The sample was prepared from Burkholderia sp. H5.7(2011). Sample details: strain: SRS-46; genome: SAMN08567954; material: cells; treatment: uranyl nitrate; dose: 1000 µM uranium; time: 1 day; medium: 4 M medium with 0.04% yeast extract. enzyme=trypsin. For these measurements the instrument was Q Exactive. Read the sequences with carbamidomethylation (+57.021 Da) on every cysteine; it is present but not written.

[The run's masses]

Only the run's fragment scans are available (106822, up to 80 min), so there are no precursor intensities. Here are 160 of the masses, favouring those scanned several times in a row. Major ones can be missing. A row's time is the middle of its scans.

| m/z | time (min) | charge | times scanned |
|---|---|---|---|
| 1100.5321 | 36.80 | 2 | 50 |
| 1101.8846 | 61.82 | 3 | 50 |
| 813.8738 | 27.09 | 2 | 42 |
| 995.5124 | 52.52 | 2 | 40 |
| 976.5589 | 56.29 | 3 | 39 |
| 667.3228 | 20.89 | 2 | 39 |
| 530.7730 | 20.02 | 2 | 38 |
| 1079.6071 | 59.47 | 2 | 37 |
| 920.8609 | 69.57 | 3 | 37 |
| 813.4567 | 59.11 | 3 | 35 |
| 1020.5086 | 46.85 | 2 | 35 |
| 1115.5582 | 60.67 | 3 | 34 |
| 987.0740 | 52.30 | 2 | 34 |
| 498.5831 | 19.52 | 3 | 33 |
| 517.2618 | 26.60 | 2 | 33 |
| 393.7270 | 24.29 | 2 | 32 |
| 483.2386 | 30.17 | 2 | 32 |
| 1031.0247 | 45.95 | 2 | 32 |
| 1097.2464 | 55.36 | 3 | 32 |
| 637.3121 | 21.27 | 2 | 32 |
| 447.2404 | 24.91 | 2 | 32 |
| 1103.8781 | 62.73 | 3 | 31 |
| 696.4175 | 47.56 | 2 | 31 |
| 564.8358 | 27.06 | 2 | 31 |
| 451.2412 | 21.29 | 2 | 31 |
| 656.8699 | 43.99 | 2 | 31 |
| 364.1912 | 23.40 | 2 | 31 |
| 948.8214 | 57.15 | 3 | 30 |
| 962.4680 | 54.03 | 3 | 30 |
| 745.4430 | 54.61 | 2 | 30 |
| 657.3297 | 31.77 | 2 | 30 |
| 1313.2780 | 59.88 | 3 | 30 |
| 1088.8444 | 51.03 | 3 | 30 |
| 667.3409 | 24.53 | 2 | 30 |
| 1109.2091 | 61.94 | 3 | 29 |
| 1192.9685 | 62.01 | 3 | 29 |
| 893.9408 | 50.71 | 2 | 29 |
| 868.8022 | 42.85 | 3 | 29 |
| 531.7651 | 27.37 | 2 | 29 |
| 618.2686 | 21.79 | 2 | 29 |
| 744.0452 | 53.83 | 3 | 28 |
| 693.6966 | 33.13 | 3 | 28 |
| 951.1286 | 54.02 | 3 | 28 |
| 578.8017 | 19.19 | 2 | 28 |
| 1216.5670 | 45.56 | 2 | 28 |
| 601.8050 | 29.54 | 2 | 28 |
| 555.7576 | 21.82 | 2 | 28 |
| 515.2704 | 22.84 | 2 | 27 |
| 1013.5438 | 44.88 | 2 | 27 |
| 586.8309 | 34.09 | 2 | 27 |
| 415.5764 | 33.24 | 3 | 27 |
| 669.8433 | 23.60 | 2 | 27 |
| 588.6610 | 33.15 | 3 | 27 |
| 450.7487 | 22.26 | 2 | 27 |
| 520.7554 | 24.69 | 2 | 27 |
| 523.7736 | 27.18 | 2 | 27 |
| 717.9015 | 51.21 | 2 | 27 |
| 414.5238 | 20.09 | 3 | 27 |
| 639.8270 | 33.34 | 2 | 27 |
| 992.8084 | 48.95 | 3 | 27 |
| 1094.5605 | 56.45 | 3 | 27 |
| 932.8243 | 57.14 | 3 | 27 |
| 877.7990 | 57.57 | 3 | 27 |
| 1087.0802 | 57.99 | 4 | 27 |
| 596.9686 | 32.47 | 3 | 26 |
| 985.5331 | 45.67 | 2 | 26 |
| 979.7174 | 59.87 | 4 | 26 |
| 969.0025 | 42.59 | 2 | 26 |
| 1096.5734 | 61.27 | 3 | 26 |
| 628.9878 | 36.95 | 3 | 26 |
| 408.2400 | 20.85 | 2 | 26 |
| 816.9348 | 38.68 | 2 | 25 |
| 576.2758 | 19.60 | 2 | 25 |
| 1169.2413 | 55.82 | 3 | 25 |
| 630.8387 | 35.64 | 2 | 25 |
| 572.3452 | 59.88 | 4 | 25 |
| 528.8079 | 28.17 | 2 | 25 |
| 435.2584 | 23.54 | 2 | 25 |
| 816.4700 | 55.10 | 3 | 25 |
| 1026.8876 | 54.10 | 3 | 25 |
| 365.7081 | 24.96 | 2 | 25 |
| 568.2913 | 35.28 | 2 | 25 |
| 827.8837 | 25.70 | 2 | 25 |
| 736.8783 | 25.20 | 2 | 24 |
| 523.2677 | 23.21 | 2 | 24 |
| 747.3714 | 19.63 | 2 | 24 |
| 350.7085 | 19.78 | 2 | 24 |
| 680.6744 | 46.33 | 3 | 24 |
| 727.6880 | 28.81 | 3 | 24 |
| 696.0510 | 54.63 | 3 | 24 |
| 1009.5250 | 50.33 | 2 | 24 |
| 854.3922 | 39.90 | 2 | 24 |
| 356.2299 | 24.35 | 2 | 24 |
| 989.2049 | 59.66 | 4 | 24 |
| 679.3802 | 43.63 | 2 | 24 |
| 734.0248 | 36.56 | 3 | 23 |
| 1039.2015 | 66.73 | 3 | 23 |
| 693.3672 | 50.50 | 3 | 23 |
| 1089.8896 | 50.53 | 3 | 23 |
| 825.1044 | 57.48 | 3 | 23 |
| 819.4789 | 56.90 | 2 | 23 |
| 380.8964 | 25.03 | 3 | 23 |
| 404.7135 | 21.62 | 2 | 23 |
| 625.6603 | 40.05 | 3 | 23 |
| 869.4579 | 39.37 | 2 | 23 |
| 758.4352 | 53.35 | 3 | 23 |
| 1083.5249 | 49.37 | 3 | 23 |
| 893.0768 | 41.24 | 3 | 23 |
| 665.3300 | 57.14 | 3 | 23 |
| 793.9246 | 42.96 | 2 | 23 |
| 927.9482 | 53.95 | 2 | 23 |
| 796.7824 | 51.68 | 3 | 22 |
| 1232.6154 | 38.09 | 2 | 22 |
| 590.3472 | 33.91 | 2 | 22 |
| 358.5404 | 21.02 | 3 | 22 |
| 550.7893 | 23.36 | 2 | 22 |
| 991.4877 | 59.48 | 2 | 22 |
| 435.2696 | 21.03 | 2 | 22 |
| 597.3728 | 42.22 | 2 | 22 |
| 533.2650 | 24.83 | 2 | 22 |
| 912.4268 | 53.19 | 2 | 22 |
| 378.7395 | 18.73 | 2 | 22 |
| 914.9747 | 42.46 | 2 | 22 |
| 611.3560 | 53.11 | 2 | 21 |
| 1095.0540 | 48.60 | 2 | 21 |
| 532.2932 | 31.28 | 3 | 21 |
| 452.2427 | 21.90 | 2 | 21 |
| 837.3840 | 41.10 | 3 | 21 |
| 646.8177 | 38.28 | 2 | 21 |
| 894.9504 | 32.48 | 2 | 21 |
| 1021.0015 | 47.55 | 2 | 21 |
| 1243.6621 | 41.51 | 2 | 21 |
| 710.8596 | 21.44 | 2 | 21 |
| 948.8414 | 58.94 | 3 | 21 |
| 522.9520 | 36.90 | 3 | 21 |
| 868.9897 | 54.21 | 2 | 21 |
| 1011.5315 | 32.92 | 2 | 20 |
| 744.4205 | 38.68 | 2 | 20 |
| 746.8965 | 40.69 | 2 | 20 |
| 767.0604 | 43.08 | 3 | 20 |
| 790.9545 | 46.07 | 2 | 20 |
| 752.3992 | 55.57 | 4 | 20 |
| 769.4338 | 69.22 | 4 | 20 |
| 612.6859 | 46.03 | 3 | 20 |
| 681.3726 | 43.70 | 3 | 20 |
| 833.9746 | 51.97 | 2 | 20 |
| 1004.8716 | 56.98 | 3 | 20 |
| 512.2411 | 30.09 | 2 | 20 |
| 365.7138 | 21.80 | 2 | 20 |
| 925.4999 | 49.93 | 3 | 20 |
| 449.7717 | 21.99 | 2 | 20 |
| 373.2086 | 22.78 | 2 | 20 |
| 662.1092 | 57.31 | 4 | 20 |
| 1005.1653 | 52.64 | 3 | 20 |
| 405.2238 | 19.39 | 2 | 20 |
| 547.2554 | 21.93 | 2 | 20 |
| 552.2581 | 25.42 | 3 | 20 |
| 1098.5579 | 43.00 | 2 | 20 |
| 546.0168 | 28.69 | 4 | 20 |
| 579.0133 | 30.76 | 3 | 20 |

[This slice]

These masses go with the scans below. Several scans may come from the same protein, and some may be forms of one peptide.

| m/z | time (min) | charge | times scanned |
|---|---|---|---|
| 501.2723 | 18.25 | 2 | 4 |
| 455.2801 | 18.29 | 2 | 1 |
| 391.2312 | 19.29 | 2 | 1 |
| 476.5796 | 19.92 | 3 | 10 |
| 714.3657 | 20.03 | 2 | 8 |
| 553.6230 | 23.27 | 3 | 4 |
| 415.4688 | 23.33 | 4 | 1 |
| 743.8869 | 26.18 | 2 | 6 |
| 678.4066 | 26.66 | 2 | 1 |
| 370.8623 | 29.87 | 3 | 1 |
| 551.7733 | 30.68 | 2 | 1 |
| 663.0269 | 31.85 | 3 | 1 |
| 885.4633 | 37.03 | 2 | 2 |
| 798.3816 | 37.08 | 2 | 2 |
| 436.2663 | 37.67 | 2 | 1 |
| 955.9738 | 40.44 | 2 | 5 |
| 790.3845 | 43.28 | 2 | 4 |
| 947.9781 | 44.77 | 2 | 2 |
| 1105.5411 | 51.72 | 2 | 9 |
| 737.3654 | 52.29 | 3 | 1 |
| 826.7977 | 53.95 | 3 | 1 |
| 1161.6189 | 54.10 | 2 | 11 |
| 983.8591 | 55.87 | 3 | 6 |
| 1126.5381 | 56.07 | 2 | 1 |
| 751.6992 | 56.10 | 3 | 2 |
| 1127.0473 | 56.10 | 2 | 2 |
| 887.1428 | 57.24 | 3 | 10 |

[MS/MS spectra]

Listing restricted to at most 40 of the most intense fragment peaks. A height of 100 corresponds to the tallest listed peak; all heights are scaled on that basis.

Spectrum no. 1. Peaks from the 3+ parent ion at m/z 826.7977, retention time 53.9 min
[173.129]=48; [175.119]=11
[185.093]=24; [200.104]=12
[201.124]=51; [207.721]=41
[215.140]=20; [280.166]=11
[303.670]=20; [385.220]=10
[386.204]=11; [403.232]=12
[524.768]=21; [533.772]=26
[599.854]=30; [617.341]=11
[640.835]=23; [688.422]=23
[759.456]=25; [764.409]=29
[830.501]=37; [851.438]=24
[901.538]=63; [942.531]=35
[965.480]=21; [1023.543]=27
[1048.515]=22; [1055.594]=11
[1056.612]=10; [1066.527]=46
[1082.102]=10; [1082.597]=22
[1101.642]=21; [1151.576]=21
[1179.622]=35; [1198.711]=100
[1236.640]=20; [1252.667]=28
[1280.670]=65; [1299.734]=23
Ranking:
- SRPYLFSNTLTPSIAAASLKVLE (high, 99%)
From: 2-amino-3-ketobutyrate coenzyme A ligase (kbl, A0A124YBV7, Burkholderia ubonensis)
Ions assigned: internal SI-CO 173.129 | internal PS 185.093 | internal SI 201.124 | internal TL 215.140 | b9-H2O²⁺ 524.768 | b9²⁺ 533.772 | y12²⁺ 599.854 | b5 617.341 | b11²⁺ 640.835 | y6 688.422 | y7 759.456 | b6 764.409 | y8 830.501 | b7 851.438 | y9 901.538 | b8 965.480 | b9-H2O 1048.515 | b9 1066.527 | y11 1101.642 | b10 1179.622 | y12 1198.711 | a11 1252.667 | b11 1280.670 | y13 1299.734

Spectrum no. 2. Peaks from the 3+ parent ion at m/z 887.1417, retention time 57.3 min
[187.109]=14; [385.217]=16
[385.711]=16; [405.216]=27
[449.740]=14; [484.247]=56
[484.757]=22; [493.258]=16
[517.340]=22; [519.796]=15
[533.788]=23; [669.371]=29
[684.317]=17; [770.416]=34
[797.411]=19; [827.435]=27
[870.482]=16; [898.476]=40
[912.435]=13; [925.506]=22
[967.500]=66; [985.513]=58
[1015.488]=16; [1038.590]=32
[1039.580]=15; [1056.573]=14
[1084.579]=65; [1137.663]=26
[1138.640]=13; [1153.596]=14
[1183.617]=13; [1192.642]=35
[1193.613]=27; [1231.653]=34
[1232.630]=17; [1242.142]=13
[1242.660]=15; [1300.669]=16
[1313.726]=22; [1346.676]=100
Ranking:
- GSGGPQPVWLRGFVDALVARGHPER picked at isotope +1 (very low, 30%)
Ions assigned: y18²⁺ 1039.580 | b12 1192.642 | b24²⁺ 1242.660

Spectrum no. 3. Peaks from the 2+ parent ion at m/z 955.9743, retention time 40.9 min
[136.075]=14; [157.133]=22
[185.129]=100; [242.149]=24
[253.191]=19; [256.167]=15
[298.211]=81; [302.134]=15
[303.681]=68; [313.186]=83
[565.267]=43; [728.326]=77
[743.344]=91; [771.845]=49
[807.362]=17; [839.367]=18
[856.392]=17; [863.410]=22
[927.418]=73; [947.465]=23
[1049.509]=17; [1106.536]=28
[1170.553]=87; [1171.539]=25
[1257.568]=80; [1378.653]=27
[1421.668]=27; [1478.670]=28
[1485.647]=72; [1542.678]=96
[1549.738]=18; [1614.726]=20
Ranking:
- IAIAGPMSGSVAQYGDM[+15.9949]VK (high, 99%)
From: Branched-chain amino acid ABC transporter substrate-binding protein (E3D37_05175, A0AAX2RU39, Burkholderia cepacia)
Ions assigned: imm. Y 136.075 | a2 157.133 | b2 185.129 | internal IAG 242.149 | internal AIA 256.167 | b3 298.211 | internal AIAG 313.186 | y5 565.267 | y6 728.326 | y14²⁺ 743.344 | y15²⁺ 771.845 | y16²⁺ 807.362 | y7-NH3 839.367 | y7 856.392 | y8 927.418 | p-NH3²⁺ 947.465 | y11-CH4SO 1106.536 | y11 1170.553 | y12 1257.568 | y14-CH4SO 1421.668 | y14 1485.647 | y15 1542.678

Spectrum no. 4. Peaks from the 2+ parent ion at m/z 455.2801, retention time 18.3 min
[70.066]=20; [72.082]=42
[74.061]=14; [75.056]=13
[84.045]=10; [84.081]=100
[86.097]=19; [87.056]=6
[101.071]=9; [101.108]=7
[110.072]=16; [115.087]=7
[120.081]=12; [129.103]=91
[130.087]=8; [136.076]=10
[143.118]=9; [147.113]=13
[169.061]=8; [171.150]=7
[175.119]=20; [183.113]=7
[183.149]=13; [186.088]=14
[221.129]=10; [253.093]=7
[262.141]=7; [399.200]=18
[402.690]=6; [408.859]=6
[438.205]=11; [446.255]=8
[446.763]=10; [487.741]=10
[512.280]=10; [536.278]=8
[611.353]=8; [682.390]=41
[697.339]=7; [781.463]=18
Ranking:
- KVAVLHDK (high, 99%)
From: Branched-chain amino acid ABC transporter substrate-binding protein (E3D37_05175, A0AAX2RU39, Burkholderia cepacia)
Ions assigned: imm. V 72.082 | imm. K-NH3 84.081 | imm. L/I 86.097 | a1 101.108 | imm. H 110.072 | y1-H2O 129.103 | y1-NH3 130.087 | y1 147.113 | y2 262.141 | y3 399.200 | p-NH3²⁺ 446.763 | y4 512.280 | y5 611.353 | y6 682.390 | y7 781.463

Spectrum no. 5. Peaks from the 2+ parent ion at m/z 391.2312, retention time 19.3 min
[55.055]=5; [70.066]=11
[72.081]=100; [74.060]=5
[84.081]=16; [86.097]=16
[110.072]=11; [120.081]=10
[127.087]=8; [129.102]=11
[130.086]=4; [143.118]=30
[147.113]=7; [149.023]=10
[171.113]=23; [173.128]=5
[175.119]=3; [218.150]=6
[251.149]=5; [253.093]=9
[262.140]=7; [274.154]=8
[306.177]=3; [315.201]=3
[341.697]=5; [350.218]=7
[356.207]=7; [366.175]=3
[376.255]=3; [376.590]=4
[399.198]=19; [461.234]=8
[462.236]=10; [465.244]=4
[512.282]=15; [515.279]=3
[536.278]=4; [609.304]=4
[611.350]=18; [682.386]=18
Relative to scan 4, the neutral mass is about 128.10 Da lighter. The peaks in common include scan 4's y1, y2, y3, y4, y5 and y6.
Ranking:
- VAVLHDK (high, 99%)
From: Branched-chain amino acid ABC transporter substrate-binding protein (E3D37_05175, A0AAX2RU39, Burkholderia cepacia)
Ions assigned: imm. V 72.081 | imm. K-NH3 84.081 | imm. L/I 86.097 | imm. H 110.072 | y1-H2O 129.102 | y1-NH3 130.086 | a2 143.118 | y1 147.113 | b2 171.113 | internal LH 251.149 | internal HD 253.093 | y2 262.140 | y5²⁺ 306.177 | y6²⁺ 341.697 | internal VLH 350.218 | internal LHD 366.175 | y3 399.198 | internal VLHD 465.244 | y4 512.282 | y5 611.350 | y6 682.386

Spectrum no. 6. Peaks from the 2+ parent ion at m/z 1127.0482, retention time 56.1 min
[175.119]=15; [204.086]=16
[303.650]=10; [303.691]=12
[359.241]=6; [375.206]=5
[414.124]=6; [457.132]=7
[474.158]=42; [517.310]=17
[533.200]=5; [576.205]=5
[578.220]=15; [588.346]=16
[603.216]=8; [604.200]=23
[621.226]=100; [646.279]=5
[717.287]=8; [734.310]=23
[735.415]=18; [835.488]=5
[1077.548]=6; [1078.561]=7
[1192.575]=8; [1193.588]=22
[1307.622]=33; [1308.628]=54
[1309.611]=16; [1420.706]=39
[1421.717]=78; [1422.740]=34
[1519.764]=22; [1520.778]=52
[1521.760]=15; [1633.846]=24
Ranking:
- [+43.0058]-SDNNFLVIDDNEVFAGTLAR (low, 40%)
From: Two-component system response regulator (BGV66_10865, A0A125G1I0, Burkholderia ubonensis), if the peptide is right
Ions assigned: y1 175.119 | y3 359.241 | b4-NH3 457.132 | b4 474.158 | y5 517.310 | y6 588.346 | b5-H2O 603.216 | b5-NH3 604.200 | b5 621.226 | b6-NH3 717.287 | b6 734.310 | y7 735.415 | y12 1307.622 | y13 1420.706 | y14 1519.764

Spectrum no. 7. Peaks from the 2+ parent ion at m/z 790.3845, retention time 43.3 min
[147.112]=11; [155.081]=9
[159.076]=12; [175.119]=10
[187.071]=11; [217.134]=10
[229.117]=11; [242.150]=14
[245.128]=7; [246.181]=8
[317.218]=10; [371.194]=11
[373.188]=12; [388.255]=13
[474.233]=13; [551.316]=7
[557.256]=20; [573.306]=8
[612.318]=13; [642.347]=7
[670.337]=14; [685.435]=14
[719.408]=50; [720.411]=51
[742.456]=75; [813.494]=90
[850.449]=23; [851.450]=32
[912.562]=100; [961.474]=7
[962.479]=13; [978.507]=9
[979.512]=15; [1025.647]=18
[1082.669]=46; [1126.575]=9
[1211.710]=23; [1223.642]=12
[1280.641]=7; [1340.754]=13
Ranking:
- DANGPFQMPAYAAVK (high, 99%)
From: a variant or close relative of Branched-chain amino acid ABC transporter substrate-binding protein (E3D37_05175, A0AAX2RU39, Burkholderia cepacia)
Ions assigned: y1 147.112 | a2 159.076 | b2 187.071 | y2 246.181 | y3 317.218 | y4 388.255 | y5 551.316 | y7 719.408 | y8 850.449 | y9-NH3 961.474 | y9 978.507

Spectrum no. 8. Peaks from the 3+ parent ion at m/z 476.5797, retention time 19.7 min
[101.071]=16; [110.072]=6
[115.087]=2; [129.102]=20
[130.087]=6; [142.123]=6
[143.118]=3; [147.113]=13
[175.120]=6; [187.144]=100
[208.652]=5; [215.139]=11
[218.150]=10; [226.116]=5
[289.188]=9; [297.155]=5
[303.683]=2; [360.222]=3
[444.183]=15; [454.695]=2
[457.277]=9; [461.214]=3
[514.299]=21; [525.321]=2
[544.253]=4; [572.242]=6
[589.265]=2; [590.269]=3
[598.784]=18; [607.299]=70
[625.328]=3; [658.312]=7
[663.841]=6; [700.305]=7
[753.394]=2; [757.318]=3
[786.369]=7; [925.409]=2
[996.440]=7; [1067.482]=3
Ranking:
- TIGRDDQQGPAAAK (high, 99%)
From: a variant or close relative of Branched-chain amino acid ABC transporter substrate-binding protein (E3D37_05175, A0AAX2RU39, Burkholderia cepacia)
Ions assigned: imm. Q 101.071 | y1-H2O 129.102 | y1-NH3 130.087 | y1 147.113 | a2 187.144 | b2 215.139 | y2 218.150 | internal GPA 226.116 | y3 289.188 | internal GPAA 297.155 | y4 360.222 | internal GRDD 444.183 | y5 457.277 | y6 514.299 | y12-NH3²⁺ 598.784 | y12²⁺ 607.299 | y7-NH3 625.328 | b6 658.312 | y13²⁺ 663.841 | y8-NH3 753.394 | b7 786.369

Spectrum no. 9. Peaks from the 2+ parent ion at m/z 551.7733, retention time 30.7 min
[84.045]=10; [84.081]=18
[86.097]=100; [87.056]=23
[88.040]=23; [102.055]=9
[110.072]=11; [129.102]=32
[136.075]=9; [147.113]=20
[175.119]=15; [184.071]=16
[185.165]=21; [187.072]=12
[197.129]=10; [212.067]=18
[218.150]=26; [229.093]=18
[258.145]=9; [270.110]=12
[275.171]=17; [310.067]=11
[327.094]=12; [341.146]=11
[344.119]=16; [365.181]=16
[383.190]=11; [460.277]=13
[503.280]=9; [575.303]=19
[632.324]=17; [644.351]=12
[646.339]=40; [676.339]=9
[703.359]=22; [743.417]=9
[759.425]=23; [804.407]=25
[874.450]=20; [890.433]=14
Ranking:
- NNDLADLEAK (high, 99%)
From: 2-amino-3-ketobutyrate coenzyme A ligase (kbl, A0A124YBV7, Burkholderia ubonensis)
Ions assigned: imm. E-H2O 84.045 | imm. K-NH3 84.081 | imm. L/I 86.097 | a1 87.056 | imm. D 88.040 | imm. E 102.055 | y1-H2O 129.102 | y1 147.113 | b2-NH3 212.067 | y2 218.150 | b2 229.093 | b3-NH3 327.094 | b3 344.119 | y4 460.277 | y5 575.303 | y6 646.339 | y7 759.425 | y8 874.450
Looks chimeric with: EGLTAELDQK/2 at m/z 552.28, with b2 187.072 | y2 275.171 | y4 503.280 | y5 632.324 | y6 703.359 | y7 804.407

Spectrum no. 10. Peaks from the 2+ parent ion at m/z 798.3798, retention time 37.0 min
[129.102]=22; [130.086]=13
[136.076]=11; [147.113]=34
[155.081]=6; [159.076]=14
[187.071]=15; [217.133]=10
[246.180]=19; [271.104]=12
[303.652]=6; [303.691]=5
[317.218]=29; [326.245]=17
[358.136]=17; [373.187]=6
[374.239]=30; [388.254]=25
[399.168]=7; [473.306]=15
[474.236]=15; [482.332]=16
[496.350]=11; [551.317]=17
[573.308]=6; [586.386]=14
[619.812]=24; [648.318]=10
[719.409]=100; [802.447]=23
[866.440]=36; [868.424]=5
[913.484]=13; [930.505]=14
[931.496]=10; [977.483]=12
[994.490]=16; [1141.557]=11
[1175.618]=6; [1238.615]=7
Against scan 7, this peptide measures about 15.99 Da heavier. Recurring here: that scan's b2, y1, y2, y3, y4, y5 and y7. Moved by the same mass: scan 7's y8 to 866.440, y9 to 994.490.
Ranking:
- DANGPFQM[+15.9949]PAYAAVK (high, 98%)
From: a variant or close relative of Branched-chain amino acid ABC transporter substrate-binding protein (E3D37_05175, A0AAX2RU39, Burkholderia cepacia)
Ions assigned: y1-H2O 129.102 | y1-NH3 130.086 | imm. Y 136.076 | y1 147.113 | internal GP 155.081 | a2 159.076 | b2 187.071 | y2 246.180 | y3 317.218 | b4 358.136 | internal PFQ 373.187 | y4 388.254 | internal PAYAA 474.236 | y5 551.317 | y11²⁺ 619.812 | y12²⁺ 648.318 | y7 719.409 | y8-CH4SO 802.447 | y8 866.440 | y9-CH4SO 930.505 | y9-NH3 977.483 | y9 994.490 | y10 1141.557 | y11 1238.615

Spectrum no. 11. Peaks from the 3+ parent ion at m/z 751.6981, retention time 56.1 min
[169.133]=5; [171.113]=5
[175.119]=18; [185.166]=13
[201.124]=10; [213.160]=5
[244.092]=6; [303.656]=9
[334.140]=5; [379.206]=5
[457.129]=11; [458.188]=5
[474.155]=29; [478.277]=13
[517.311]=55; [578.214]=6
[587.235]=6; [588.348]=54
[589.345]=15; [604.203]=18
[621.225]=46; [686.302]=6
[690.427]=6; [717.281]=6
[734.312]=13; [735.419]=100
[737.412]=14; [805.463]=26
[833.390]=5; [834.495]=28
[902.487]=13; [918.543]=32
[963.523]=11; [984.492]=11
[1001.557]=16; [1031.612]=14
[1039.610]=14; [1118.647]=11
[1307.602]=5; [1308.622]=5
Ranking:
- [+43.0058]-SDNNFLVIDDNEVFAGTLAR (medium, 75%)
From: Two-component system response regulator (BGV66_10865, A0A125G1I0, Burkholderia ubonensis), if the peptide is right
Ions assigned: y1 175.119 | internal LV-CO 185.166 | internal LV 213.160 | internal NE 244.092 | b4-NH3 457.129 | internal IDDN 458.188 | b4 474.155 | y5 517.311 | y6 588.348 | b5-NH3 604.203 | b5 621.225 | b6-NH3 717.281 | b6 734.312 | y7 735.419 | b7 833.390 | y8 834.495 | y9 963.523 | y12 1307.602

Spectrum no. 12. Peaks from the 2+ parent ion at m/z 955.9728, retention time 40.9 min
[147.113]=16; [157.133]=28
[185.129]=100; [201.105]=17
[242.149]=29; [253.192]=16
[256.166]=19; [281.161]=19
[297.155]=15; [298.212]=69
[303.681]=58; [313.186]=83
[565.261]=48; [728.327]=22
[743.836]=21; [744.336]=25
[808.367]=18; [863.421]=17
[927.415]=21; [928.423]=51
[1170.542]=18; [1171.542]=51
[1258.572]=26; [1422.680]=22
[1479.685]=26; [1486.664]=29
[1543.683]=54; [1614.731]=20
The same precursor as scan 3 and at about the same time. Shared peaks include that scan's b2, b3, y5, y6, y8 and y11.
Ranking:
- IAIAGPMSGSVAQYGDM[+15.9949]VK (fairly high, 90%)
From: Branched-chain amino acid ABC transporter substrate-binding protein (E3D37_05175, A0AAX2RU39, Burkholderia cepacia)
Ions assigned: y1 147.113 | a2 157.133 | b2 185.129 | internal IAG 242.149 | internal AIA 256.166 | b3 298.212 | internal AIAG 313.186 | y5 565.261 | y6 728.327 | y8-CH4SO 863.421 | y8 927.415 | y11 1170.542

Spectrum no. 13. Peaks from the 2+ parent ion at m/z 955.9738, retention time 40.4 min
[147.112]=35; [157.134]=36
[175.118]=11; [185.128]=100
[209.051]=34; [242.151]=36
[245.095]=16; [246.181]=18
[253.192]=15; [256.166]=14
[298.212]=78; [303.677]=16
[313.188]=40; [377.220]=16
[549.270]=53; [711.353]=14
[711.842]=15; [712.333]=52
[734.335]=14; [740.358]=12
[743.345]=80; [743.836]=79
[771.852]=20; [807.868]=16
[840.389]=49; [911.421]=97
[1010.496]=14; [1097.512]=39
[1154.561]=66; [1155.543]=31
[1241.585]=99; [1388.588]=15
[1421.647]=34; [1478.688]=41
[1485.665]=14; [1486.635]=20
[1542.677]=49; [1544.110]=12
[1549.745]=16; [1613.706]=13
Same precursor as scan 3. A modification may sit on another residue here, which would move the fragments between the two sites. Shared peaks include that scan's b2, b3, y14, y14²⁺, y15 and y15²⁺.
Ranking:
- IAIAGPM[+15.9949]SGSVAQYGDMVK (high, 99%)
From: Branched-chain amino acid ABC transporter substrate-binding protein (E3D37_05175, A0AAX2RU39, Burkholderia cepacia)
Ions assigned: y1 147.112 | a2 157.134 | b2 185.128 | internal IAG 242.151 | internal PM[+15.9949] 245.095 | y2 246.181 | internal AIA 256.166 | b3 298.212 | internal AIAG 313.188 | y3 377.220 | y5 549.270 | y6 712.333 | y14-H2O²⁺ 734.335 | y14²⁺ 743.345 | y15²⁺ 771.852 | y7 840.389 | y8 911.421 | y9 1010.496 | y10 1097.512 | y11 1154.561 | y12 1241.585 | y15-CH4SO 1478.688 | y14 1485.665 | y15 1542.677 | y16 1613.706

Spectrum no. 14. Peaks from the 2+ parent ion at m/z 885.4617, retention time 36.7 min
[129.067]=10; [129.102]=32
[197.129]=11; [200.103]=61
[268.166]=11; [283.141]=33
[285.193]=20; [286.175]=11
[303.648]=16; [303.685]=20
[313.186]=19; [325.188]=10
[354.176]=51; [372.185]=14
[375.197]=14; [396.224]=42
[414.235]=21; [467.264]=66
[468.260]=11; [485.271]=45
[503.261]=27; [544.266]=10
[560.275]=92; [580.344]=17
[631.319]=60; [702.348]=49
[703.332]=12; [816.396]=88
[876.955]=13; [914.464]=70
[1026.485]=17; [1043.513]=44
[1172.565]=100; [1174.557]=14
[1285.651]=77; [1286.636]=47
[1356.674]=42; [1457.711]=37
Ranking:
- AGALTAIEQVNAAGGAGGNK (high, 99%)
From: Branched-chain amino acid ABC transporter substrate-binding protein (E3D37_05175, A0AAX2RU39, Burkholderia cepacia)
Ions assigned: b2 129.067 | y1-H2O 129.102 | b3 200.103 | internal ALT-H2O 268.166 | a4 285.193 | internal ALT 286.175 | b4 313.186 | y4 375.197 | b5-H2O 396.224 | b5 414.235 | b6-H2O 467.264 | b6 485.271 | y6 503.261 | y7 560.275 | b7-H2O 580.344 | y8 631.319 | y9 702.348 | y10 816.396 | p-NH3²⁺ 876.955 | y12-NH3 1026.485 | y12 1043.513 | y13 1172.565 | y14 1285.651 | y15 1356.674 | y16 1457.711

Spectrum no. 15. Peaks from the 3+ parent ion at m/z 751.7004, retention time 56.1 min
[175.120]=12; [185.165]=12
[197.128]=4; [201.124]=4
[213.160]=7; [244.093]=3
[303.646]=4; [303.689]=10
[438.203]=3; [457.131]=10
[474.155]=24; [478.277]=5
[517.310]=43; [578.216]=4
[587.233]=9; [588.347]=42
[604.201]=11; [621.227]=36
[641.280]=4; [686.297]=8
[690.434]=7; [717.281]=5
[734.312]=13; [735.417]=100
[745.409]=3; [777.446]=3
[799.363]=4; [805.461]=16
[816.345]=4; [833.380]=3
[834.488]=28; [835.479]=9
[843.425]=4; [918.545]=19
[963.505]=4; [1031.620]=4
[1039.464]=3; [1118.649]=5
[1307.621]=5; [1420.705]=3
Ranking:
- [+43.0058]-SDNNFLVIDDNEVFAGTLAR (medium, 70%)
From: Two-component system response regulator (BGV66_10865, A0A125G1I0, Burkholderia ubonensis), if the peptide is right
Ions assigned: y1 175.120 | internal LV-CO 185.165 | internal LV 213.160 | internal NE 244.093 | b4-NH3 457.131 | b4 474.155 | y5 517.310 | y6 588.347 | b5-NH3 604.201 | b5 621.227 | b6-NH3 717.281 | b6 734.312 | y7 735.417 | b7 833.380 | y8 834.488 | y12 1307.621 | y13 1420.705

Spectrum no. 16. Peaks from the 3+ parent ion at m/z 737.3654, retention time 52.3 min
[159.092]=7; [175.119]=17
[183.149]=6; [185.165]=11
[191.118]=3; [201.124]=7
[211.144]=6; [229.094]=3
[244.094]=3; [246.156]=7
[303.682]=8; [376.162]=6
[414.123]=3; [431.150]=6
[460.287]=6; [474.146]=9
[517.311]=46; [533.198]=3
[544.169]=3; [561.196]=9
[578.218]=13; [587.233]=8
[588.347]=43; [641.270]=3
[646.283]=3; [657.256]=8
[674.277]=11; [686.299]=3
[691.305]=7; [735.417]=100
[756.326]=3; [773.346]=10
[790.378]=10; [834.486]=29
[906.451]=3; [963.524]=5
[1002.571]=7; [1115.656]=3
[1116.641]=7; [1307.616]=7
Ranking:
- SDNNFLVIDDNEVFAGTLAR (high, 99%)
From: Two-component system response regulator (BGV66_10865, A0A125G1I0, Burkholderia ubonensis)
Ions assigned: y1 175.119 | internal NN 229.094 | internal NE 244.094 | y2 246.156 | internal NNF 376.162 | b4-NH3 414.123 | b4 431.150 | y4 460.287 | internal DDNE 474.146 | y5 517.311 | b5-NH3 561.196 | b5 578.218 | y6 588.347 | b6-NH3 674.277 | b6 691.305 | y7 735.417 | b7-NH3 773.346 | b7 790.378 | y8 834.486 | y9 963.524 | y12 1307.616

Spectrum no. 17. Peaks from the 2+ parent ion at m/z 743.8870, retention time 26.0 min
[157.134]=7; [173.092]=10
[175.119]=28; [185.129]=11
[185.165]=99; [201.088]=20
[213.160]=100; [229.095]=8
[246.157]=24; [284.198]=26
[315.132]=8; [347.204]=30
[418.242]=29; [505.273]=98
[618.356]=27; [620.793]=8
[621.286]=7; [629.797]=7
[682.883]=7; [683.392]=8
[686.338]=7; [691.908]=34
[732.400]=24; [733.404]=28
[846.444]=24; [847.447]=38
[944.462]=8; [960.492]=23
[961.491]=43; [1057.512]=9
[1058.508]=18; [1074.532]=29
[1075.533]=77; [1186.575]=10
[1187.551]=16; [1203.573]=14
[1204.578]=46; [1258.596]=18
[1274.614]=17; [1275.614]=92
Ranking:
- VLAENNNNISATAR (high, 99%)
From: Two-component system response regulator (BGV66_10865, A0A125G1I0, Burkholderia ubonensis)
Ions assigned: internal LA-CO 157.134 | internal AT 173.092 | y1 175.119 | internal LA 185.129 | a2 185.165 | internal AE 201.088 | b2 213.160 | internal NN 229.095 | y2 246.157 | b3 284.198 | internal AEN 315.132 | y3 347.204 | y4 418.242 | y5 505.273 | y6 618.356 | y7 732.400 | y8 846.444 | y9 960.492 | y10-NH3 1057.512 | y10 1074.532 | y11 1203.573 | y12 1274.614

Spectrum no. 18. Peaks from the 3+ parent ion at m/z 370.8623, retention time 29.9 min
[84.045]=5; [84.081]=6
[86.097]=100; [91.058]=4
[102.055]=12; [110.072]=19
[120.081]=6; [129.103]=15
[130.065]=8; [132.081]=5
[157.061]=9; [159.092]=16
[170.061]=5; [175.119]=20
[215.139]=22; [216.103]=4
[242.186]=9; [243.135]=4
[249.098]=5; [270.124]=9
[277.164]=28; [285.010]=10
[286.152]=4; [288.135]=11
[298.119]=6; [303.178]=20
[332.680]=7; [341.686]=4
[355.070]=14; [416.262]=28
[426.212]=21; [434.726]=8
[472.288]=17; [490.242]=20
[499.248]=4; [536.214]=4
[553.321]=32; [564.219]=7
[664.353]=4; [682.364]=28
Ranking:
- LEWEHIQR (high, 99%)
From: Two-component system response regulator (BGV66_10865, A0A125G1I0, Burkholderia ubonensis)
Ions assigned: imm. E-H2O 84.045 | imm. L/I 86.097 | imm. E 102.055 | imm. H 110.072 | imm. W 159.092 | y1 175.119 | a2 215.139 | b2 243.135 | y4²⁺ 277.164 | y2-NH3 286.152 | y2 303.178 | y5-H2O²⁺ 332.680 | y5²⁺ 341.686 | y3 416.262 | y6-NH3²⁺ 426.212 | y6²⁺ 434.726 | y7-H2O²⁺ 490.242 | y7²⁺ 499.248 | y4 553.321 | y5-H2O 664.353 | y5 682.364

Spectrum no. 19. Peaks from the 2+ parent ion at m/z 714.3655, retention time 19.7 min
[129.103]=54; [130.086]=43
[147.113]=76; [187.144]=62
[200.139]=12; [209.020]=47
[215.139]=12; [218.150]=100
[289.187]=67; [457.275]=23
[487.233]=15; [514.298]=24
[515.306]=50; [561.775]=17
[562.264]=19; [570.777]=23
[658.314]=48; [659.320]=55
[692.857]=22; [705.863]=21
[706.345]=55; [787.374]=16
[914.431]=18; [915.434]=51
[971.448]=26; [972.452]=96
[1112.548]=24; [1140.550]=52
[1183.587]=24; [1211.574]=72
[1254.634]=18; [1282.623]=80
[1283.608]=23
Same neutral mass as scan 8, at another charge and at about the same time. The peaks in common include scan 8's b2, b6, y1, y2, y3, y5 and y6.
Ranking:
- TIGRDDQQGPAAAK (high, 99%)
From: a variant or close relative of Branched-chain amino acid ABC transporter substrate-binding protein (E3D37_05175, A0AAX2RU39, Burkholderia cepacia)
Ions assigned: y1-H2O 129.103 | y1-NH3 130.086 | y1 147.113 | a2 187.144 | y2-H2O 200.139 | b2 215.139 | y2 218.150 | y3 289.187 | y5 457.275 | y6 514.298 | b6 658.314 | b8 914.431 | b9 971.448

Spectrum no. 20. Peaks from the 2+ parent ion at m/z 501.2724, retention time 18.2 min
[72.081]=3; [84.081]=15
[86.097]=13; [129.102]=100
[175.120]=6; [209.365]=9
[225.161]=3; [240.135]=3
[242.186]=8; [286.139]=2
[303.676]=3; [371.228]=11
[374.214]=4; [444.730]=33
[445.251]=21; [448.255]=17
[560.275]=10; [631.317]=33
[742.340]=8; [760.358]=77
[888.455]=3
Ranking:
- LKEADAAGAR (high, 99%)
From: a variant or close relative of 2-amino-3-ketobutyrate coenzyme A ligase (kbl, A0A124YBV7, Burkholderia ubonensis)
Ions assigned: imm. K-NH3 84.081 | imm. L/I 86.097 | y1 175.120 | b2-NH3 225.161 | b2 242.186 | b3 371.228 | y4 374.214 | y9²⁺ 444.730 | y5 445.251 | y6 560.275 | y7 631.317 | y8-H2O 742.340 | y8 760.358 | y9 888.455

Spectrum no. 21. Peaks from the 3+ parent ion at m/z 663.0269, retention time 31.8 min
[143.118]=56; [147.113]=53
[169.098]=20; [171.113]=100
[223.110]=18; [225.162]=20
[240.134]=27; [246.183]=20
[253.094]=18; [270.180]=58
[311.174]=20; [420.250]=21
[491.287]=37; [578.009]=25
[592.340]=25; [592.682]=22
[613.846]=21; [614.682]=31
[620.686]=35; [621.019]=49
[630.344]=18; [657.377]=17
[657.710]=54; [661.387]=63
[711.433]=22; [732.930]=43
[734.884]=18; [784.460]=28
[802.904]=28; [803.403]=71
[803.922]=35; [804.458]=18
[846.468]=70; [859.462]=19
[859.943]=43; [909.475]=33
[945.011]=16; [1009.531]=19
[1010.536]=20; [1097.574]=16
Ranking:
- VAVLHDKQSYGQGIASSVK (high, 99%)
From: Branched-chain amino acid ABC transporter substrate-binding protein (E3D37_05175, A0AAX2RU39, Burkholderia cepacia)
Ions assigned: a2 143.118 | y1 147.113 | b2 171.113 | y2 246.183 | internal HD 253.094 | b3 270.180 | y4 420.250 | y5 491.287 | y7 661.387 | y15²⁺ 802.904 | y9 846.468 | y10 1009.531 | y10 13C 1010.536

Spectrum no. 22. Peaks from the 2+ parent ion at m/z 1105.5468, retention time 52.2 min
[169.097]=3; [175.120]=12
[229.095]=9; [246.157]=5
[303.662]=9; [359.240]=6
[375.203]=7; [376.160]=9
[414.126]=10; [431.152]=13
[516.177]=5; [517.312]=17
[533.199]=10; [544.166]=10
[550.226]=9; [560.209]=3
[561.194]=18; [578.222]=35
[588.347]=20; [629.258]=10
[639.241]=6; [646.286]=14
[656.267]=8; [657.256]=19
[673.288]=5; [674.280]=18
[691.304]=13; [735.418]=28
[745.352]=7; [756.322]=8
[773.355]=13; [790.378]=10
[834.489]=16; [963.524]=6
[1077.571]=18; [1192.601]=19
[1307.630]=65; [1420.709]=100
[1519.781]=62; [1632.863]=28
The same neutral mass as scan 16, in a different charge state and at about the same time. The peaks in common include scan 16's y1, y2, y5, y6, y7, y8, y9 and y12.
Ranking:
- SDNNFLVIDDNEVFAGTLAR (high, 99%)
From: Two-component system response regulator (BGV66_10865, A0A125G1I0, Burkholderia ubonensis)
Ions assigned: y1 175.120 | internal NN 229.095 | y2 246.157 | y3 359.240 | internal NFL 375.203 | internal NNF 376.160 | b4-NH3 414.126 | b4 431.152 | y5 517.312 | a5 550.226 | b5-H2O 560.209 | b5-NH3 561.194 | b5 578.222 | y6 588.347 | b6-H2O 673.288 | b6-NH3 674.280 | b6 691.304 | y7 735.418 | b7-NH3 773.355 | b7 790.378 | y8 834.489 | y9 963.524 | y10 1077.571 | y11 1192.601 | y12 1307.630 | y13 1420.709 | y14 1519.781 | y15 1632.863

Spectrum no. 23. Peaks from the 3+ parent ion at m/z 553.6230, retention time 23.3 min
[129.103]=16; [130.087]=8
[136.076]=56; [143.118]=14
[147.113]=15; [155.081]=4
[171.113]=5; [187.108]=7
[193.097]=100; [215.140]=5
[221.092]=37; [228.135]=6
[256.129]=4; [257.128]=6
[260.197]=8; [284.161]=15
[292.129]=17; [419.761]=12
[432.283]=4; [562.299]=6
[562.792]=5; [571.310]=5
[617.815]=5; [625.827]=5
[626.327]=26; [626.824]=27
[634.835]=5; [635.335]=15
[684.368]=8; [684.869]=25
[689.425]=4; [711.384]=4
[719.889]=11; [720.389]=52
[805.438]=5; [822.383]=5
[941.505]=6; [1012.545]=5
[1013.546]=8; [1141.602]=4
Ranking:
- GYAVQQAHDKETALK (high, 99%)
From: Two-component system response regulator (BGV66_10865, A0A125G1I0, Burkholderia ubonensis)
Ions assigned: y1-H2O 129.103 | y1-NH3 130.087 | imm. Y 136.076 | internal AV-CO 143.118 | y1 147.113 | internal AV 171.113 | a2 193.097 | b2 221.092 | internal VQ 228.135 | y2 260.197 | b3 292.129 | y4 432.283 | y11-H2O²⁺ 625.827 | y11-NH3²⁺ 626.327 | y11-NH3²⁺ 13C 626.824 | y11²⁺ 634.835 | y12²⁺ 684.368 | y6 689.425 | y13²⁺ 719.889 | y8 941.505 | y9 1012.545

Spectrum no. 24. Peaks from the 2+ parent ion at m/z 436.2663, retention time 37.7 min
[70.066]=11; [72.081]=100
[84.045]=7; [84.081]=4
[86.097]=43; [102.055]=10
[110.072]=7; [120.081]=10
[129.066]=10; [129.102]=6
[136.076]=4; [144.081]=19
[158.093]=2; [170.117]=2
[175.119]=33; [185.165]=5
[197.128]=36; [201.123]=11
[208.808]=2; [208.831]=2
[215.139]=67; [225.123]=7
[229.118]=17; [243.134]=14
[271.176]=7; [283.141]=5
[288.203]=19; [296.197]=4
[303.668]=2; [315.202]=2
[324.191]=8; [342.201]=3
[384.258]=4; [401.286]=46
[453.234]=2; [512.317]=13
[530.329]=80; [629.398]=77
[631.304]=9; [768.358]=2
Ranking:
- EIVELLR (fairly high, 85%)
From: 2-amino-3-ketobutyrate coenzyme A ligase (kbl, A0A124YBV7, Burkholderia ubonensis)
Ions assigned: imm. V 72.081 | imm. E-H2O 84.045 | imm. L/I 86.097 | a1 102.055 | y1-NH3 158.093 | y1 175.119 | internal VE-CO 201.123 | a2 215.139 | b2-H2O 225.123 | internal VE 229.118 | b2 243.134 | y2-NH3 271.176 | y2 288.203 | y5²⁺ 315.202 | b3-H2O 324.191 | b3 342.201 | y3-NH3 384.258 | y3 401.286 | b4-H2O 453.234 | y4-H2O 512.317 | y4 530.329 | y5 629.398

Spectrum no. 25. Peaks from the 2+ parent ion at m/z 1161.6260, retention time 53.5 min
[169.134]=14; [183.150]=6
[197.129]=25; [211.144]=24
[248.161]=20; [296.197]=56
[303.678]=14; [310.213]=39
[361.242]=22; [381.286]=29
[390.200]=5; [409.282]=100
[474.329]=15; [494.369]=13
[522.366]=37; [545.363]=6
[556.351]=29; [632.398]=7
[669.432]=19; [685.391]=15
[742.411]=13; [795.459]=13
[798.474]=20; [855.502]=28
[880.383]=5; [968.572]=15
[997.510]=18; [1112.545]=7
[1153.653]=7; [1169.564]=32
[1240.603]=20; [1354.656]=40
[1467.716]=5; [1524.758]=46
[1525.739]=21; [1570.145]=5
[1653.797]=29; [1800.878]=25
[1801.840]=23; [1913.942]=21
Ranking:
- IPVVLFEGINAGDSDYSAIITK (fairly high, 90%)
From: Branched-chain amino acid ABC transporter substrate-binding protein (E3D37_05175, A0AAX2RU39, Burkholderia cepacia)
Ions assigned: internal PV-CO 169.134 | a2 183.150 | internal PV 197.129 | b2 211.144 | y2 248.161 | internal PVV 296.197 | b3 310.213 | y3 361.242 | a4 381.286 | internal LFE 390.200 | b4 409.282 | y4 474.329 | a5 494.369 | b5 522.366 | y5 545.363 | internal PVVLF 556.351 | y6 632.398 | b6 669.432 | internal PVVLFE 685.391 | y7 795.459 | b7 798.474 | b8 855.502 | b9 968.572 | y9 997.510 | y10 1112.545 | b11 1153.653 | y11 1169.564 | y12 1240.603 | y13 1354.656 | y14 1467.716 | y15 1524.758 | y16 1653.797 | y17 1800.878 | y18 1913.942

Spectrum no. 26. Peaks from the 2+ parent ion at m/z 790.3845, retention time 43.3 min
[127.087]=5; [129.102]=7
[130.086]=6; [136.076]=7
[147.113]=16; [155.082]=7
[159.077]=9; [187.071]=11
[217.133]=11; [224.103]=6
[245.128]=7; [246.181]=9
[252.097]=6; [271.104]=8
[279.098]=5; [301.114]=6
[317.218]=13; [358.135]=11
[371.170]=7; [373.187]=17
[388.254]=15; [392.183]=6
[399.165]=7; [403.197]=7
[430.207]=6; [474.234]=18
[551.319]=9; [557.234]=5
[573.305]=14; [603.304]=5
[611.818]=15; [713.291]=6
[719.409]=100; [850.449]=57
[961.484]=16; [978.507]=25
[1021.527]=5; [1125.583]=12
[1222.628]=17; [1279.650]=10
The same precursor as scan 7 and at about the same time. The peaks in common include that scan's y1, y2, y3, y4, y5, y7, y8 and y9.
Ranking:
- DANGPFQMPAYAAVK (high, 99%)
From: a variant or close relative of Branched-chain amino acid ABC transporter substrate-binding protein (E3D37_05175, A0AAX2RU39, Burkholderia cepacia)
Ions assigned: internal GP-CO 127.087 | y1-H2O 129.102 | y1-NH3 130.086 | imm. Y 136.076 | y1 147.113 | internal GP 155.082 | a2 159.077 | b2 187.071 | internal PF-CO 217.133 | internal PF 245.128 | y2 246.181 | b3 301.114 | y3 317.218 | b4 358.135 | internal PFQ 373.187 | y4 388.254 | internal PAYA 403.197 | internal GPFQ 430.207 | internal PAYAA 474.234 | y5 551.319 | internal PAYAAV 573.305 | y11-NH3²⁺ 603.304 | y11²⁺ 611.818 | b7-NH3 713.291 | y7 719.409 | y8 850.449 | y9-NH3 961.484 | y9 978.507 | y10 1125.583 | y11 1222.628 | y12 1279.650

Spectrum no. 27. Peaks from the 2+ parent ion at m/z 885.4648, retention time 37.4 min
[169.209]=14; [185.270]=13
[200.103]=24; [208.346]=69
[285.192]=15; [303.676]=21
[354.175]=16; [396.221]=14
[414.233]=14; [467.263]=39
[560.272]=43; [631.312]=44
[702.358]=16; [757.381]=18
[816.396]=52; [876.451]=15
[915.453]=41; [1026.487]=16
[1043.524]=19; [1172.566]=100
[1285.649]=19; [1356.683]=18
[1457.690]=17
Same precursor as scan 14. Shared peaks include scan 14's y7, y8, y9, y10, y12, y13, y14 and y15.
Ranking:
- AGALTAIEQVNAAGGAGGNK (high, 99%)
From: Branched-chain amino acid ABC transporter substrate-binding protein (E3D37_05175, A0AAX2RU39, Burkholderia cepacia)
Ions assigned: b3 200.103 | b5-H2O 396.221 | b5 414.233 | b6-H2O 467.263 | y7 560.272 | y8 631.312 | y9 702.358 | y10 816.396 | p-H2O²⁺ 876.451 | y11 915.453 | y12-NH3 1026.487 | y12 1043.524 | y13 1172.566 | y14 1285.649 | y15 1356.683

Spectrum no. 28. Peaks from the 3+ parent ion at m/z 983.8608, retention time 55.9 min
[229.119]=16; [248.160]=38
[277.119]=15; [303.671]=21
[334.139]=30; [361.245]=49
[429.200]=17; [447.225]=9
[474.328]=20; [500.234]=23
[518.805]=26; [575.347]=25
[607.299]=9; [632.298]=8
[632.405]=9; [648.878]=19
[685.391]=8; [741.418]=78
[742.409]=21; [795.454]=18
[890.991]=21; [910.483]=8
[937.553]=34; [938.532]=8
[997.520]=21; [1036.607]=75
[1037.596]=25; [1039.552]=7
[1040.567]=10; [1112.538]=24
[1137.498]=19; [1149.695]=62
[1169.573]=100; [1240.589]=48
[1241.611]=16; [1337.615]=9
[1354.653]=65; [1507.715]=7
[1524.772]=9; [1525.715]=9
Against scan 25, the neutral mass is about 627.32 Da heavier. Recurring here: that scan's y6, y7, y9, y10, y11, y12, y13 and y15. Moved by the same mass: that scan's b3 to 937.553 (b9 here), b4 to 1036.607 (b10 here), b5 to 1149.695 (b11 here).
Ranking:
- DLEAAKIPVVLFEGINAGDSDYSAIITK (high, 99%)
From: Branched-chain amino acid ABC transporter substrate-binding protein (E3D37_05175, A0AAX2RU39, Burkholderia cepacia)
Ions assigned: b2 229.119 | y2 248.160 | internal FE 277.119 | internal FEG 334.139 | y3 361.245 | b4 429.200 | internal LFEG 447.225 | y4 474.328 | b5 500.234 | b10²⁺ 518.805 | b11²⁺ 575.347 | y6 632.405 | b12²⁺ 648.878 | internal PVVLFE 685.391 | b7 741.418 | y7 795.454 | b17²⁺ 890.991 | y8 910.483 | b9 937.553 | y9 997.520 | b10 1036.607 | y10 1112.538 | b11 1149.695 | y11 1169.573 | y12 1240.589 | y13-NH3 1337.615 | y13 1354.653 | y15-NH3 1507.715 | y15 1524.772

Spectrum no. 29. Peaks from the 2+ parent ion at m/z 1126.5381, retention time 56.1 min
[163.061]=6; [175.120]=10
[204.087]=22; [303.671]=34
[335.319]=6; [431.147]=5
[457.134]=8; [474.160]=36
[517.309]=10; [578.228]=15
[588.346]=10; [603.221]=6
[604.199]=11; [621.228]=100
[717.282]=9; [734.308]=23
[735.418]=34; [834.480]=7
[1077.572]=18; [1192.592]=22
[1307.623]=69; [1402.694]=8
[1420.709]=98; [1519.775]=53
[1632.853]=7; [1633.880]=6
Compared with scan 22, the neutral mass is about 41.98 Da heavier. Recurring here: scan 22's y7, y8, y10, y11, y12, y13, y14 and y15.
Ranking:
- [+42.0106]-SDNNFLVIDDNEVFAGTLAR (fairly high, 90%)
From: Two-component system response regulator (BGV66_10865, A0A125G1I0, Burkholderia ubonensis)
Ions assigned: y1 175.120 | y5 517.309 | y6 588.346 | y7 735.418 | y8 834.480 | y10 1077.572 | y11 1192.592 | y12 1307.623 | y13-H2O 1402.694 | y13 1420.709 | y14 1519.775 | y15 1632.853

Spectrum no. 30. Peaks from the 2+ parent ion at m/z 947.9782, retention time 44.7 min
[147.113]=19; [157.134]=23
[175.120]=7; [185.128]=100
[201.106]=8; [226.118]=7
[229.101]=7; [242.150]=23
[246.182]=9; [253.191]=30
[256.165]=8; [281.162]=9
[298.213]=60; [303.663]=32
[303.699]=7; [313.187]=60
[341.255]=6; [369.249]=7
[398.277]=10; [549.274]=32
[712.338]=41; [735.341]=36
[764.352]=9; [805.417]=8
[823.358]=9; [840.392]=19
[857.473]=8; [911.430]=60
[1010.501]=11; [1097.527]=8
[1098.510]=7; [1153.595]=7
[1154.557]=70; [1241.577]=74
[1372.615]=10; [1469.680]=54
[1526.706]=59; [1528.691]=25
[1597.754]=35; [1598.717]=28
Compared with scan 12, this peptide measures about 15.99 Da lighter. Shared peaks include that scan's b2, b3 and y1. Shifted by that mass: that scan's y5 to 549.274, y6 to 712.338, y8 to 911.430, y11 to 1154.557.
Ranking:
- IAIAGPMSGSVAQYGDMVK (high, 99%)
From: Branched-chain amino acid ABC transporter substrate-binding protein (E3D37_05175, A0AAX2RU39, Burkholderia cepacia)
Ions assigned: y1 147.113 | a2 157.134 | b2 185.128 | internal PM-CO 201.106 | internal AGP 226.118 | internal PM 229.101 | internal IAG 242.150 | y2 246.182 | internal AIA 256.165 | b3 298.213 | internal AIAG 313.187 | a4 341.255 | b4 369.249 | y5 549.274 | y6 712.338 | y14²⁺ 735.341 | y7-NH3 823.358 | y7 840.392 | y8 911.430 | y9 1010.501 | y10 1097.527 | y11 1154.557 | y12 1241.577 | y13 1372.615 | y14 1469.680 | y15 1526.706 | y16 1597.754

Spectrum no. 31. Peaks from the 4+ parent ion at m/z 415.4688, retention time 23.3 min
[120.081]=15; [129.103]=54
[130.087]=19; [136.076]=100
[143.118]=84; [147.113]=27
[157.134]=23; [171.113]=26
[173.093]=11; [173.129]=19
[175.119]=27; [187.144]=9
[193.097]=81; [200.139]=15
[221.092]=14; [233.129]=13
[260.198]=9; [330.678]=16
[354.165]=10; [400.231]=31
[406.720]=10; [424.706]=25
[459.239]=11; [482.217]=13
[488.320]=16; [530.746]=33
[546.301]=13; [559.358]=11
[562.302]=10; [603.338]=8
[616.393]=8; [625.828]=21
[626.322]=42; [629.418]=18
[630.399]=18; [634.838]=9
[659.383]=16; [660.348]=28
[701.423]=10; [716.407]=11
The same neutral mass as scan 23, in a different charge state and at about the same time. Recurring here: scan 23's b2, y1, y2 and y11²⁺.
Ranking:
- GYAVQQAHDKETALK (fairly high, 90%)
From: Two-component system response regulator (BGV66_10865, A0A125G1I0, Burkholderia ubonensis)
Ions assigned: y1-H2O 129.103 | y1-NH3 130.087 | imm. Y 136.076 | y1 147.113 | a2 193.097 | b2 221.092 | y2 260.198 | y11-H2O²⁺ 625.828 | y11-NH3²⁺ 626.322 | y11²⁺ 634.838

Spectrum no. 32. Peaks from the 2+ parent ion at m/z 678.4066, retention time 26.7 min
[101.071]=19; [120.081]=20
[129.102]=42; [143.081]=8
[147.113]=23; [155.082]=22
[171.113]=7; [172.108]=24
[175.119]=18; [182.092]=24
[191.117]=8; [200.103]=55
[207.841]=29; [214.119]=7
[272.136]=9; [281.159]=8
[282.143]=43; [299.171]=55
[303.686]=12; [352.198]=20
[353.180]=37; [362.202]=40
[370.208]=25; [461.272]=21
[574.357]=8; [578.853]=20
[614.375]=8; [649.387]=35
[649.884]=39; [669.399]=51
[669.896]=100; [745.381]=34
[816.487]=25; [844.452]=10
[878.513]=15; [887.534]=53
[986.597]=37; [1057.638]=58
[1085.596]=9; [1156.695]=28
Ranking:
- QAVAVANKIVSQK (high, 99%)
From: Branched-chain amino acid ABC transporter substrate-binding protein (E3D37_05175, A0AAX2RU39, Burkholderia cepacia)
Ions assigned: a1 101.071 | y1-H2O 129.102 | y1 147.113 | internal AV 171.113 | a2 172.108 | b2-H2O 182.092 | b2 200.103 | b3-H2O 281.159 | b3-NH3 282.143 | b3 299.171 | b4-H2O 352.198 | b4-NH3 353.180 | y3 362.202 | b4 370.208 | y4 461.272 | y5 574.357 | y11²⁺ 578.853 | y12²⁺ 614.375 | p-H2O²⁺ 669.399 | p-NH3²⁺ 669.896 | y7 816.487 | b9-NH3 878.513 | y8 887.534 | y9 986.597 | y10 1057.638 | y11 1156.695

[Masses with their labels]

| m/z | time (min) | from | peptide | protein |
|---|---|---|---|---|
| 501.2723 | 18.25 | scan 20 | LKEADAAGAR | a variant or close relative of kbl |
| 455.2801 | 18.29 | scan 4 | KVAVLHDK | Branched-chain amino acid ABC transporter substrate-binding protein (A0AAX2RU39) |
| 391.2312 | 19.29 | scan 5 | VAVLHDK | Branched-chain amino acid ABC transporter substrate-binding protein (A0AAX2RU39) |
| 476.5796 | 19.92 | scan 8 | TIGRDDQQGPAAAK | a variant or close relative of Branched-chain amino acid ABC transporter substrate-binding protein (A0AAX2RU39) |
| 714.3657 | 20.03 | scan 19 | TIGRDDQQGPAAAK | a variant or close relative of Branched-chain amino acid ABC transporter substrate-binding protein (A0AAX2RU39) |
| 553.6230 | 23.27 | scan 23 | GYAVQQAHDKETALK | Two-component system response regulator (A0A125G1I0) |
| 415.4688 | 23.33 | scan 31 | GYAVQQAHDKETALK | Two-component system response regulator (A0A125G1I0) |
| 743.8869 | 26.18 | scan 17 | VLAENNNNISATAR | Two-component system response regulator (A0A125G1I0) |
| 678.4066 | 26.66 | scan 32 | QAVAVANKIVSQK | Branched-chain amino acid ABC transporter substrate-binding protein (A0AAX2RU39) |
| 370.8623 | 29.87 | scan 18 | LEWEHIQR | Two-component system response regulator (A0A125G1I0) |
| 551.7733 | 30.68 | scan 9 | NNDLADLEAK | kbl |
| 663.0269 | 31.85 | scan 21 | VAVLHDKQSYGQGIASSVK | Branched-chain amino acid ABC transporter substrate-binding protein (A0AAX2RU39) |
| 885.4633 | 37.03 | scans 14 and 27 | AGALTAIEQVNAAGGAGGNK | Branched-chain amino acid ABC transporter substrate-binding protein (A0AAX2RU39) |
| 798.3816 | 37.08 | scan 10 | DANGPFQM[+15.9949]PAYAAVK | a variant or close relative of Branched-chain amino acid ABC transporter substrate-binding protein (A0AAX2RU39) |
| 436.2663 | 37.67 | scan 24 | EIVELLR | kbl |
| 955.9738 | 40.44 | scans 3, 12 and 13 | IAIAGPMSGSVAQYGDM[+15.9949]VK | Branched-chain amino acid ABC transporter substrate-binding protein (A0AAX2RU39) |
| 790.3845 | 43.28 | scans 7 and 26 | DANGPFQMPAYAAVK | a variant or close relative of Branched-chain amino acid ABC transporter substrate-binding protein (A0AAX2RU39) |
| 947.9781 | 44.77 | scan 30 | IAIAGPMSGSVAQYGDMVK | Branched-chain amino acid ABC transporter substrate-binding protein (A0AAX2RU39) |
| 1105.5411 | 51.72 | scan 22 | SDNNFLVIDDNEVFAGTLAR | Two-component system response regulator (A0A125G1I0) |
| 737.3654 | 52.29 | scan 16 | SDNNFLVIDDNEVFAGTLAR | Two-component system response regulator (A0A125G1I0) |
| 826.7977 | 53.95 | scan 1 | SRPYLFSNTLTPSIAAASLKVLE | kbl |
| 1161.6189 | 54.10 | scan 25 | IPVVLFEGINAGDSDYSAIITK | Branched-chain amino acid ABC transporter substrate-binding protein (A0AAX2RU39) |
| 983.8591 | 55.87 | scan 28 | DLEAAKIPVVLFEGINAGDSDYSAIITK | Branched-chain amino acid ABC transporter substrate-binding protein (A0AAX2RU39) |
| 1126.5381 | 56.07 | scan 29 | [+42.0106]-SDNNFLVIDDNEVFAGTLAR | Two-component system response regulator (A0A125G1I0) |
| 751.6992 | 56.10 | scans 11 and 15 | [+43.0058]-SDNNFLVIDDNEVFAGTLAR (uncertain) | Two-component system response regulator (A0A125G1I0), if the peptide is right |
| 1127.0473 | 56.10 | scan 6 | [+43.0058]-SDNNFLVIDDNEVFAGTLAR (only a guess) | Two-component system response regulator (A0A125G1I0), if the peptide is right |
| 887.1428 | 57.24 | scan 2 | GSGGPQPVWLRGFVDALVARGHPER picked at isotope +1 (only a guess) | - |

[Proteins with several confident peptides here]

- Scans 1, 9, 20 and 24: 4 peptides of 2-amino-3-ketobutyrate coenzyme A ligase (kbl, A0A124YBV7, Burkholderia ubonensis) or of its close relatives.
- Scans 3, 4, 5, 7, 8, 10, 12, 13, 14, 19, 21, 25, 26, 27, 28, 30 and 32: 10 peptides of Branched-chain amino acid ABC transporter substrate-binding protein (E3D37_05175, A0AAX2RU39, Burkholderia cepacia) or of its close relatives.
- Scans 16, 17, 18, 22, 23, 29 and 31: 4 peptides of Two-component system response regulator (BGV66_10865, A0A125G1I0, Burkholderia ubonensis). These scans cover residues 2-21, 27-41 and 139-160 of its 180 residues. Scans 6, 11 and 15 may belong here too.